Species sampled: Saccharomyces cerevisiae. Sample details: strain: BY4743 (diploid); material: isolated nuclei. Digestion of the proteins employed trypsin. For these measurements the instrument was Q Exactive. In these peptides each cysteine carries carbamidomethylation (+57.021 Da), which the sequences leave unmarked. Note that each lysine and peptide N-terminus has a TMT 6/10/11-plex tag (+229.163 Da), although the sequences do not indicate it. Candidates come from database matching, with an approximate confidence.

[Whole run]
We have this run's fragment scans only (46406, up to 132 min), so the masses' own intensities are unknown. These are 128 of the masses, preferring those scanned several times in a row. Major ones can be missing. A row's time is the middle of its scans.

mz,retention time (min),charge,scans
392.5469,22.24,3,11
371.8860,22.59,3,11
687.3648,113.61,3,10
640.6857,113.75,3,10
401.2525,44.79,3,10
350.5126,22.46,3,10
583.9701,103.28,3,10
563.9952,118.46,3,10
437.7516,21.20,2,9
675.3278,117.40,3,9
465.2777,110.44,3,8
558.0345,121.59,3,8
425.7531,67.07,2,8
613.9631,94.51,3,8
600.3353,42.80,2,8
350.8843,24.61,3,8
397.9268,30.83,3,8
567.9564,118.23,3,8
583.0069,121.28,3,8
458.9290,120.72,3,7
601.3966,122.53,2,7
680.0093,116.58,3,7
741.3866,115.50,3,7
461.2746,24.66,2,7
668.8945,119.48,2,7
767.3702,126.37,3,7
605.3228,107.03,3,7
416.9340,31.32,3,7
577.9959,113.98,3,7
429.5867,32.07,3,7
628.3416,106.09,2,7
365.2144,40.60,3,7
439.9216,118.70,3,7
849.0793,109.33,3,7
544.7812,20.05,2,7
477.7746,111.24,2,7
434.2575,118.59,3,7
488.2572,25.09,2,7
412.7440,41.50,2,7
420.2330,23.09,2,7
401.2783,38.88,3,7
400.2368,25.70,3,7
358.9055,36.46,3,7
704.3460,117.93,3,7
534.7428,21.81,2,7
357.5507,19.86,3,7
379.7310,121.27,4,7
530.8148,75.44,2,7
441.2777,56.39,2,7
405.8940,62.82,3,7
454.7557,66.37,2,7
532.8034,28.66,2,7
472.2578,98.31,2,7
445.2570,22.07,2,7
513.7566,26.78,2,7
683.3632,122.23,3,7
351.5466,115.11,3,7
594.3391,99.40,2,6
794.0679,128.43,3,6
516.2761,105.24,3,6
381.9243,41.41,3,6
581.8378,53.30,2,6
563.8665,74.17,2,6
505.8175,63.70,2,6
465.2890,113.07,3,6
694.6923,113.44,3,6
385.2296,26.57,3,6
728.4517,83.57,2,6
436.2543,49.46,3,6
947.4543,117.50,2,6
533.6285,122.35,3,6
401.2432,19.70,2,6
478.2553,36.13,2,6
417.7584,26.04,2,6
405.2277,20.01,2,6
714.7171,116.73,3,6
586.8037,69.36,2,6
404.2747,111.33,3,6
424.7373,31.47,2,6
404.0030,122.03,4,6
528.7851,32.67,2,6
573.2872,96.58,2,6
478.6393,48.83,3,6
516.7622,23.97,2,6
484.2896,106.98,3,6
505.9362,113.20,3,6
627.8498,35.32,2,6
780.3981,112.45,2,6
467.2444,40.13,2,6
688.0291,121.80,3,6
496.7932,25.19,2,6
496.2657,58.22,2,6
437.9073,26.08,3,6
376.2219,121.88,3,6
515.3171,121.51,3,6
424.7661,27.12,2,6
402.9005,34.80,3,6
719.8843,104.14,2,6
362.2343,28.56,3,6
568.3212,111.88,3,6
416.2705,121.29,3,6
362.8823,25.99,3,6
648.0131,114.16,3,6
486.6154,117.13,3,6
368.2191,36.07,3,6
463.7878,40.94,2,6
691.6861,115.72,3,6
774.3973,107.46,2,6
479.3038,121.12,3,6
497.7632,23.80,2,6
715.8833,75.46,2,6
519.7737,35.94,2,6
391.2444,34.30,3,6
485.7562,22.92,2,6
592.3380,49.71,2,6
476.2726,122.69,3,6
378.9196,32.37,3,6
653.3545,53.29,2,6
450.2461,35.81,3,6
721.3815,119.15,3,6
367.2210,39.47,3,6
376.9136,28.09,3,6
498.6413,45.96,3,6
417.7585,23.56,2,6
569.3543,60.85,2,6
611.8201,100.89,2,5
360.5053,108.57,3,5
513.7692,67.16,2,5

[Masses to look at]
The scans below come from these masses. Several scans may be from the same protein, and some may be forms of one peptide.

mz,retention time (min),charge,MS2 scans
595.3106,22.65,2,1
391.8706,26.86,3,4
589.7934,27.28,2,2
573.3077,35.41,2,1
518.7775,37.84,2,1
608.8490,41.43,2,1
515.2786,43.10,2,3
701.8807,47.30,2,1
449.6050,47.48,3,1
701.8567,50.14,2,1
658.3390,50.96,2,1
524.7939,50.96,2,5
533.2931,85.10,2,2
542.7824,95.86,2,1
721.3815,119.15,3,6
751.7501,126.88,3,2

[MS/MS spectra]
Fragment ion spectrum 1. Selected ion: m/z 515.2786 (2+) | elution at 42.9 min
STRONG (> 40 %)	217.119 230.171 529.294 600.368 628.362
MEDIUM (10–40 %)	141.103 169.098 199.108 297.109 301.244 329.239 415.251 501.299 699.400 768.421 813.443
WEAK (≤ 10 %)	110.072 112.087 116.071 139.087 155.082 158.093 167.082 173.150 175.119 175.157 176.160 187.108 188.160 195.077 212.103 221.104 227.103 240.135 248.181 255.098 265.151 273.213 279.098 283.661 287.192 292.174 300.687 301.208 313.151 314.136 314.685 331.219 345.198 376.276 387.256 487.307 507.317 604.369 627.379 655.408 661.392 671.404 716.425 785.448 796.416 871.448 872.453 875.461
Top candidate: GQNVANPT - secure
Source protein: Isocitrate dehydrogenase [NAD] subunit 1, mitochondrial (IDH1, P28834)
Peaks accounted for: 529.294 = b3; 217.119 = y2; 230.171 = whole tag; 628.362 = b4; 600.368 = a4; 699.400 = b5; 415.251 = b2; 813.443 = b6; 501.299 = a3; 199.108 = y2-H2O; 671.404 = a5; 287.192 = b1; 785.448 = a6; 387.256 = a2; 212.103 = internal NP; 796.416 = b6-NH3; 314.136 = y3-NH3; 313.151 = y3-H2O

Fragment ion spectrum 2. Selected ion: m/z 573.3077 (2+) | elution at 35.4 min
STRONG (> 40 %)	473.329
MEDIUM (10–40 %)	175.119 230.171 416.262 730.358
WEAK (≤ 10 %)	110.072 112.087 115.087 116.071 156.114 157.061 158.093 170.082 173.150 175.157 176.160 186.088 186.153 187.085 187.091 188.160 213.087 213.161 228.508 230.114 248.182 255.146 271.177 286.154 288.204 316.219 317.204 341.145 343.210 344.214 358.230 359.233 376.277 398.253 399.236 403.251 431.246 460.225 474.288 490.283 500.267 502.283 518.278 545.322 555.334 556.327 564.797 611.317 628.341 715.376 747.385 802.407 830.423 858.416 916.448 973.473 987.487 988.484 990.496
Top candidate: NSSPDQIR - secure
Source protein: Nucleolar protein 6 (NOP6, Q07623)
Peaks accounted for: 230.171 = whole tag; 175.119 = y1; 730.358 = b5; 416.262 = y3; 518.278 = b3; 858.416 = b6; 158.093 = y1-NH3; 271.177 = y2-NH3; 344.214 = b1; 431.246 = b2; 341.145 = internal PDQ; 802.407 = y7; 628.341 = y5; 112.087 = immonium R-NH3; 399.236 = y3-NH3; 830.423 = a6; 611.317 = y5-NH3; 500.267 = b3-H2O; 564.797 = parent-NH3++; 715.376 = y6; 490.283 = a3; 398.253 = y3-H2O; 403.251 = a2; 316.219 = a1; 288.204 = y2

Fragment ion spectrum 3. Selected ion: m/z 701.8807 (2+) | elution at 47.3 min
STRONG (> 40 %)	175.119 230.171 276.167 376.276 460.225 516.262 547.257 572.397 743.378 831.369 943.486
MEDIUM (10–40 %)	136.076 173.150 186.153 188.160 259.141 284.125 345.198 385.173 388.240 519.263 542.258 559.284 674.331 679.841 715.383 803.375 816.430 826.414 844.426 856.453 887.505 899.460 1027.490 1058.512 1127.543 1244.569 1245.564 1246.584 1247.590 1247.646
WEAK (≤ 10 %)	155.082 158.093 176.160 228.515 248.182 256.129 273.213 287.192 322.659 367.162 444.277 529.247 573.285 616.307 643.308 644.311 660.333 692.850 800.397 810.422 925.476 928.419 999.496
Top candidate: GNDGEEPVK - secure
Source protein: Nucleolar protein 6 (NOP6, Q07623)
Peaks accounted for: 230.171 = whole tag; 572.397 = y3; 516.262 = b3; 831.369 = b6; 376.276 = y1; 887.505 = y6; 803.375 = a6; 1027.490 = b8; 287.192 = b1; 999.496 = a8; 573.285 = b4; 928.419 = b7

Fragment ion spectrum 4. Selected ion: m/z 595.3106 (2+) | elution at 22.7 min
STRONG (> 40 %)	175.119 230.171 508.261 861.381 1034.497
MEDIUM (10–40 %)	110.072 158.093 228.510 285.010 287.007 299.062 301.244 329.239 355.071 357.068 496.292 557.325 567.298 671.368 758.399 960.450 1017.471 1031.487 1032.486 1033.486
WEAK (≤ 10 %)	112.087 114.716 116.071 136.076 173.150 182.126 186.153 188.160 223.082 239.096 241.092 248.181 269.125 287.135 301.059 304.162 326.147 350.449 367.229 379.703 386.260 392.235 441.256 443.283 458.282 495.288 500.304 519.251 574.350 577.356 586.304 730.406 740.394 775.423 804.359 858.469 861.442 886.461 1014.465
Top candidate: VGGGGNSQER - secure
Source protein: Nucleolar protein 6 (NOP6, Q07623)
Peaks accounted for: 230.171 = whole tag; 175.119 = y1; 861.381 = y9; 301.244 = a1; 158.093 = y1-NH3; 671.368 = b6; 557.325 = b5; 329.239 = b1; 758.399 = b7; 500.304 = b4; 586.304 = parent-H2O++; 886.461 = b8; 730.406 = a7; 443.283 = b3; 112.087 = immonium R-NH3; 519.251 = y4; 804.359 = y8; 858.469 = a8; 386.260 = b2; 287.135 = y2-NH3; 304.162 = y2; 740.394 = b7-H2O

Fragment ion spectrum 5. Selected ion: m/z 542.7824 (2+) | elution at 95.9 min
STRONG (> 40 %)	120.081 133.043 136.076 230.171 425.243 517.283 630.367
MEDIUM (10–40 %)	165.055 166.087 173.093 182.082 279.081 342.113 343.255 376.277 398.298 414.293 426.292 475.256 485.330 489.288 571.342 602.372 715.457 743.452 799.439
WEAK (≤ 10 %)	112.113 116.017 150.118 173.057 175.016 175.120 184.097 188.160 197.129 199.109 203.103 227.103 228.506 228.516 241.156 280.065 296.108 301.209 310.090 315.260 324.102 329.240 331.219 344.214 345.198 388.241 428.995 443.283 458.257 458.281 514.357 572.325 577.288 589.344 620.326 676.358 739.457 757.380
Top candidate: TGELLCY - secure
Source protein: Ornithine aminotransferase (CAR2, P07991)
Peaks accounted for: 517.283 = b3; 133.043 = immonium C(cam); 630.367 = b4; 230.171 = whole tag; 136.076 = immonium Y; 602.372 = a4; 182.082 = y1; 489.288 = a3; 715.457 = a5; 743.452 = b5; 342.113 = y2; 324.102 = y2-H2O; 388.241 = b2; 331.219 = b1

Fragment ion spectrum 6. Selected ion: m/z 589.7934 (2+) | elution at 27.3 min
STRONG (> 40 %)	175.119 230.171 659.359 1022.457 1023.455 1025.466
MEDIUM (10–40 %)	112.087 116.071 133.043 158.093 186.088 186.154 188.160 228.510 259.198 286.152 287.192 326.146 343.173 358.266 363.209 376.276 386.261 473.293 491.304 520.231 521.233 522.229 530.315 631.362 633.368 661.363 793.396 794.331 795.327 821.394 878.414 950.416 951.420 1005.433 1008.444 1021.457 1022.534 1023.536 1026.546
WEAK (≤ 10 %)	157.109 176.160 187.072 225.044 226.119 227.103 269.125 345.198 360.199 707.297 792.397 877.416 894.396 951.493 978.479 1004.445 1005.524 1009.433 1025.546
Top candidate: GVSGECGQR - secure
Source protein: Alanine aminotransferase, mitochondrial (ALT1, P52893)
Peaks accounted for: 230.171 = whole tag; 175.119 = y1; 659.359 = b5; 287.192 = b1; 158.093 = y1-NH3; 386.261 = b2; 133.043 = immonium C(cam); 358.266 = a2; 473.293 = b3; 631.362 = a5; 530.315 = b4; 112.087 = immonium R-NH3; 259.198 = a1; 520.231 = y4; 286.152 = y2-NH3; 343.173 = y3-NH3; 360.199 = y3; 157.109 = y1-H2O

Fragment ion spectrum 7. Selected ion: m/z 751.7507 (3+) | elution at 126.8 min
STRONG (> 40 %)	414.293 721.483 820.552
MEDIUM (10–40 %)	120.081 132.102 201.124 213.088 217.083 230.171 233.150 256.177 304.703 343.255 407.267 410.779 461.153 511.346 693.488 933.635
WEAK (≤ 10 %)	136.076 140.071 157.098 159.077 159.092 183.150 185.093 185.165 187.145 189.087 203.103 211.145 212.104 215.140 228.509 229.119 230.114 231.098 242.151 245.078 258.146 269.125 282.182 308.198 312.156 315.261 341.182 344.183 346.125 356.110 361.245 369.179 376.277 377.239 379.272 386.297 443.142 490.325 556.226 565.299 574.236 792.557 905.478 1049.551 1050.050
Top candidate: LAPPLVISEEDLQTGVETI - probable
Source protein: Ornithine aminotransferase (CAR2, P07991)
Peaks accounted for: 721.483 = b5; 414.293 = b2; 820.552 = b6; 230.171 = whole tag; 343.255 = b1; 233.150 = y2; 132.102 = y1; 693.488 = a5; 511.346 = b3; 217.083 = internal SE; 933.635 = b7; 201.124 = internal IS; 461.153 = internal SEED; 213.088 = internal ET-H2O; 407.267 = internal PPLV; 792.557 = a6; 315.261 = a1; 212.104 = internal QT-H2O; 258.146 = internal TGV; 229.119 = internal DL; 245.078 = internal ED; 308.198 = internal PPL; 189.087 = internal SE-CO; 183.150 = internal PL-CO; 215.140 = y2-H2O; 203.103 = internal ET-CO; 211.145 = internal PL; 346.125 = internal SEE; 386.297 = a2; 157.098 = internal GV; 242.151 = internal LQ; 230.114 = internal QT; 231.098 = internal ET; 159.077 = internal TG; 344.183 = y3-H2O

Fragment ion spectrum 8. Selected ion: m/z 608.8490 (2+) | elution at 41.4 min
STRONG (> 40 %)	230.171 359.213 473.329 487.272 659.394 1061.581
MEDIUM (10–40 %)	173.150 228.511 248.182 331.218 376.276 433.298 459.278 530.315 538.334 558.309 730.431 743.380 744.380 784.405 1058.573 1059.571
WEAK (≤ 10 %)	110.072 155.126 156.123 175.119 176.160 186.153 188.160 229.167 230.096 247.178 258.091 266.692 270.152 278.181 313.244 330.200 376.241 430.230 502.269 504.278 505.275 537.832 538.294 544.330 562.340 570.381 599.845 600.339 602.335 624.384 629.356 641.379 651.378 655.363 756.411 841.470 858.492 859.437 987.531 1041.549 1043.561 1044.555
Top candidate: EQAPEGK - secure
Source protein: Nucleolar protein 6 (NOP6, Q07623)
Peaks accounted for: 230.171 = whole tag; 659.394 = y4; 487.272 = b2; 359.213 = b1; 558.309 = b3; 433.298 = y2; 730.431 = y5; 530.315 = a3; 331.218 = a1; 376.276 = y1; 459.278 = a2; 784.405 = b5; 858.492 = y6; 841.470 = y6-NH3; 562.340 = y3; 600.339 = parent-NH3++; 599.845 = parent-H2O++; 756.411 = a5; 655.363 = b4; 641.379 = y4-H2O; 330.200 = y4++; 544.330 = y3-H2O

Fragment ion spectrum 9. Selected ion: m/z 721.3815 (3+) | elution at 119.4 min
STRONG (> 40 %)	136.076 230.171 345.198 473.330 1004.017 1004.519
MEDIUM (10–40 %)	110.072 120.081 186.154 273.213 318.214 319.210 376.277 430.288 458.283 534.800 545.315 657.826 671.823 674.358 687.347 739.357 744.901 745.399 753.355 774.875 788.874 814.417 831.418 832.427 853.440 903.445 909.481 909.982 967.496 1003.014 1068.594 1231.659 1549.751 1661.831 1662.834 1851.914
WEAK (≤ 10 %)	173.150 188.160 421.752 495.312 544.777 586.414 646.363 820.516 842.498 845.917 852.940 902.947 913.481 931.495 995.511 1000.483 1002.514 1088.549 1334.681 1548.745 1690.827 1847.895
Top candidate: no confident match

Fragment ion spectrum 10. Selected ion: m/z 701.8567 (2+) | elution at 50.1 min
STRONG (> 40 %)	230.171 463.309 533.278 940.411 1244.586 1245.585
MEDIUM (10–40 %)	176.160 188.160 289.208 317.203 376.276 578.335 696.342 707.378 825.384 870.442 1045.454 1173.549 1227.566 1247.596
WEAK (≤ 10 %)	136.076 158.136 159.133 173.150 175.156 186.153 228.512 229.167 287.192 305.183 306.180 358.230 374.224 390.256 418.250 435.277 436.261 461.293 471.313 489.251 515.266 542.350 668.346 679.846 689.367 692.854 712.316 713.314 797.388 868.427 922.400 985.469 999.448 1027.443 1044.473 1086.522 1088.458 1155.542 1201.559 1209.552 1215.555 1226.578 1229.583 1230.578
Top candidate: STDYEDSK - secure
Source protein: Ornithine aminotransferase (CAR2, P07991)
Peaks accounted for: 230.171 = whole tag; 533.278 = b3; 463.309 = y2; 940.411 = b6; 870.442 = y5; 317.203 = b1; 825.384 = b5; 578.335 = y3; 376.276 = y1; 696.342 = b4; 289.208 = a1; 707.378 = y4; 1086.522 = y7; 418.250 = b2; 985.469 = y6; 797.388 = a5; 692.854 = parent-H2O++; 1027.443 = b7; 668.346 = a4; 390.256 = a2; 136.076 = immonium Y; 922.400 = b6-H2O; 689.367 = y4-H2O; 999.448 = a7; 515.266 = b3-H2O

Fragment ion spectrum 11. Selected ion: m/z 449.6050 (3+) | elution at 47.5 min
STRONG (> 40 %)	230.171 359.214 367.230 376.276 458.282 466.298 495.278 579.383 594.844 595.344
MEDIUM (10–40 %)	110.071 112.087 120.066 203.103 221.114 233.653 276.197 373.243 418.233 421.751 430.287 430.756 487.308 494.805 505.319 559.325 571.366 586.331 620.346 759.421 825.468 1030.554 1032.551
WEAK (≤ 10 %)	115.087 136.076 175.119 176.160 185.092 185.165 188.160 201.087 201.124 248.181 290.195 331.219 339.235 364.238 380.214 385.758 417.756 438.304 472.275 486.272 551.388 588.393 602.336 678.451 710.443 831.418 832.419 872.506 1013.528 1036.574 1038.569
Top candidate: EVIRDEK - secure
Source protein: Ornithine aminotransferase (CAR2, P07991)
Peaks accounted for: 230.171 = whole tag; 458.282 = b2; 376.276 = y1; 359.214 = b1; 620.346 = y3; 505.319 = y2; 571.366 = b3; 421.751 = b5++; 494.805 = y6++; 759.421 = y4-NH3; 430.287 = a2; 112.087 = immonium R-NH3; 825.468 = b5-NH3; 487.308 = y2-H2O; 331.219 = a1; 364.238 = b4++; 710.443 = b4-NH3; 872.506 = y5-NH3; 380.214 = y4-NH3++; 486.272 = b6++; 602.336 = y3-H2O

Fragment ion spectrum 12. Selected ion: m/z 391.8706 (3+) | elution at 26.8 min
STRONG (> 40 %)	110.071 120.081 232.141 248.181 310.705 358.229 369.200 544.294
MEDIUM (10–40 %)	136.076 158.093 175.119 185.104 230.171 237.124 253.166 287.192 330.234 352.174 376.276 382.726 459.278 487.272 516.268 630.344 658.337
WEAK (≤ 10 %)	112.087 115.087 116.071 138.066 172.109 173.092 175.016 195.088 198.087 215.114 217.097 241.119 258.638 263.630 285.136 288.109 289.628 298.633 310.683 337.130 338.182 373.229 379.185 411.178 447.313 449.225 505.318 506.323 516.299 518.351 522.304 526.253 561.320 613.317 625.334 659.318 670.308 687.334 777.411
Top candidate: GAEGNFHGR - secure
Source protein: Ornithine aminotransferase (CAR2, P07991)
Peaks accounted for: 120.081 = immonium F; 110.071 = immonium H; 232.141 = y2; 369.200 = y3; 358.229 = b2; 544.294 = b4; 487.272 = b3; 175.119 = y1; 185.104 = y3++; 658.337 = b5; 230.171 = whole tag; 330.234 = a2; 630.344 = a5; 287.192 = b1; 516.268 = y4; 459.278 = a3; 352.174 = y3-NH3; 158.093 = y1-NH3; 112.087 = immonium R-NH3; 285.136 = internal FH; 195.088 = internal HG; 215.114 = y2-NH3; 687.334 = y6; 670.308 = y6-NH3; 258.638 = y4++; 516.299 = a4

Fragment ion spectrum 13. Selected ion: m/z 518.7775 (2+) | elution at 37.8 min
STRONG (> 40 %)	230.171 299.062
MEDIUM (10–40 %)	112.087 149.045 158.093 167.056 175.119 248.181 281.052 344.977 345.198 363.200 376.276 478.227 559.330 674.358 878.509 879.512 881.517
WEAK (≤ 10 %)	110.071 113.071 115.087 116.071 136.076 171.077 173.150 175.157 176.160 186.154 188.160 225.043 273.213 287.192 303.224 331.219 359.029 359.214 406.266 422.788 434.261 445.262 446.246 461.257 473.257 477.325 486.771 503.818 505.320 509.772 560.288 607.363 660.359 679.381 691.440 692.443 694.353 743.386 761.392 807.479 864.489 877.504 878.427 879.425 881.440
Top candidate: TLDDSTR - probable
Source protein: DUB-associated factor 1 (DUF1, Q99247)
Peaks accounted for: 230.171 = whole tag; 175.119 = y1; 112.087 = immonium R-NH3; 674.358 = b4; 363.200 = y3; 158.093 = y1-NH3; 478.227 = y4; 559.330 = b3; 331.219 = b1; 303.224 = a1; 743.386 = b5-H2O; 761.392 = b5; 509.772 = parent-H2O++

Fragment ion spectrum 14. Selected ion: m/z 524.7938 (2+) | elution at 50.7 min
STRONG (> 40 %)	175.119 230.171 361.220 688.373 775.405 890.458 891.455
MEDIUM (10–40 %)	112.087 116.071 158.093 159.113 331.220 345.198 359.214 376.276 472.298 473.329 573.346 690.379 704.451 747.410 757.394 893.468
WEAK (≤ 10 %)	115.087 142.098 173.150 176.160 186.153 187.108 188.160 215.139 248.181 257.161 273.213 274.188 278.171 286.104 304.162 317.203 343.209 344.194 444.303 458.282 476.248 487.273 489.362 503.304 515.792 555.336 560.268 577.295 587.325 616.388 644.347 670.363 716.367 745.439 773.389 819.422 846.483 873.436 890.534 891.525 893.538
Top candidate: EITDSVR - secure
Source protein: Isocitrate dehydrogenase [NAD] subunit 1, mitochondrial (IDH1, P28834)
Peaks accounted for: 688.373 = b4; 175.119 = y1; 361.220 = y3; 230.171 = whole tag; 775.405 = b5; 359.214 = b1; 158.093 = y1-NH3; 690.379 = y6; 472.298 = b2; 757.394 = b5-H2O; 159.113 = internal SV-CO; 573.346 = b3; 331.220 = a1; 112.087 = immonium R-NH3; 747.410 = a5; 187.108 = internal SV; 577.295 = y5; 444.303 = a2; 257.161 = y2-NH3; 515.792 = parent-H2O++; 344.194 = y3-NH3; 274.188 = y2; 555.336 = b3-H2O; 670.363 = b4-H2O; 476.248 = y4; 560.268 = y5-NH3; 215.139 = internal IT; 343.209 = y3-H2O

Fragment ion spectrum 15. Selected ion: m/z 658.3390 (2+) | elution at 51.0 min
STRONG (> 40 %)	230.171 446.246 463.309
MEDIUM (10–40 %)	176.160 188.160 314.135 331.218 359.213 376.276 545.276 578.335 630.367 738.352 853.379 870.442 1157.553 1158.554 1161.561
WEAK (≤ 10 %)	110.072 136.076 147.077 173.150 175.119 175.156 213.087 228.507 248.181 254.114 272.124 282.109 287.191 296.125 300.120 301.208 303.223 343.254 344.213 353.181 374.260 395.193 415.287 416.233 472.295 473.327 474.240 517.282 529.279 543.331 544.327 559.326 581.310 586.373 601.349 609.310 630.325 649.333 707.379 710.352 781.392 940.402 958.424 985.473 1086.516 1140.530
Against scan 10, this peptide measures about 87.04 Da lighter. Recurring here: scan 10's y1, y2, y3, y4, y5 and y6. Shifted by that mass: scan 10's b2 to 331.218 (b1 here), b3 to 446.246 (b2 here), b4 to 609.310 (b3 here), b5 to 738.352 (b4 here), b6 to 853.379 (b5 here).
Top candidate: TDYEDSK - secure
Source protein: Ornithine aminotransferase (CAR2, P07991)
Peaks accounted for: 230.171 = whole tag; 463.309 = y2; 446.246 = b2; 853.379 = b5; 870.442 = y5; 331.218 = b1; 738.352 = b4; 376.276 = y1; 578.335 = y3; 985.473 = y6; 303.223 = a1; 609.310 = b3; 707.379 = y4; 649.333 = parent-H2O++; 581.310 = a3; 710.352 = a4; 136.076 = immonium Y

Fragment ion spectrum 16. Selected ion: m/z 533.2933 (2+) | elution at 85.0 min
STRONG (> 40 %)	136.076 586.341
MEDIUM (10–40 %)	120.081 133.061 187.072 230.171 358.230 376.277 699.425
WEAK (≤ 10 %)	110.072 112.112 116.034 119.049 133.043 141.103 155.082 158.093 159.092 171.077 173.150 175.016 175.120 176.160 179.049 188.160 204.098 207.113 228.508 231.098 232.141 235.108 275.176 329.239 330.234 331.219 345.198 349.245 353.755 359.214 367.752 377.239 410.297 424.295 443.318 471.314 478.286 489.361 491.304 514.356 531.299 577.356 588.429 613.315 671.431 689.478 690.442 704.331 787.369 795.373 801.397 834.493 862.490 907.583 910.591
Top candidate: QLDIYAN - secure
Source protein: Isocitrate dehydrogenase [NAD] subunit 1, mitochondrial (IDH1, P28834)
Peaks accounted for: 586.341 = b3; 136.076 = immonium Y; 133.061 = y1; 699.425 = b4; 230.171 = whole tag; 358.230 = b1; 187.072 = y2-NH3; 204.098 = y2; 862.490 = b5; 671.431 = a4; 471.314 = b2; 834.493 = a5; 207.113 = internal YA-CO; 330.234 = a1; 235.108 = internal YA; 443.318 = a2; 116.034 = y1-NH3

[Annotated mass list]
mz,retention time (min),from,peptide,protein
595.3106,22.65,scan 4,VGGGGNSQER,NOP6
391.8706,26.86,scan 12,GAEGNFHGR,CAR2
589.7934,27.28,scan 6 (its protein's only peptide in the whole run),GVSGECGQR,ALT1 (rests on one peptide)
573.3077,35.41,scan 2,NSSPDQIR,NOP6
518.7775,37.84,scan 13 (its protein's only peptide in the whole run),TLDDSTR,DUF1 (rests on one peptide)
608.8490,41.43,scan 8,EQAPEGK,NOP6
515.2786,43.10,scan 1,GQNVANPT,IDH1
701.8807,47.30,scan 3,GNDGEEPVK,NOP6
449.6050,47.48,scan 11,EVIRDEK,CAR2
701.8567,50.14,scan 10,STDYEDSK,CAR2
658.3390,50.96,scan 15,TDYEDSK,CAR2
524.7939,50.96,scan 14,EITDSVR,IDH1
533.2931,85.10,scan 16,QLDIYAN,IDH1
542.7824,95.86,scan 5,TGELLCY,CAR2
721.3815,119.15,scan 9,unassigned,-
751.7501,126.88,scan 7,LAPPLVISEEDLQTGVETI,CAR2

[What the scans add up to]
- Scans 1, 14 and 16: 3 peptides of Isocitrate dehydrogenase [NAD] subunit 1, mitochondrial (IDH1, P28834). These scans cover residues 42-48, 111-117 and 293-300 of its 360 residues.
- Scans 2, 3, 4 and 8: 4 peptides of Nucleolar protein 6 (NOP6, Q07623). These scans cover residues 35-41, 48-56, 100-107 and 154-163 of its 225 residues.
- Scans 5, 7, 10, 11, 12 and 15: 6 peptides of Ornithine aminotransferase (CAR2, P07991). These scans cover residues 140-148, 156-163, 250-256, 318-324 and 399-417 of its 424 residues.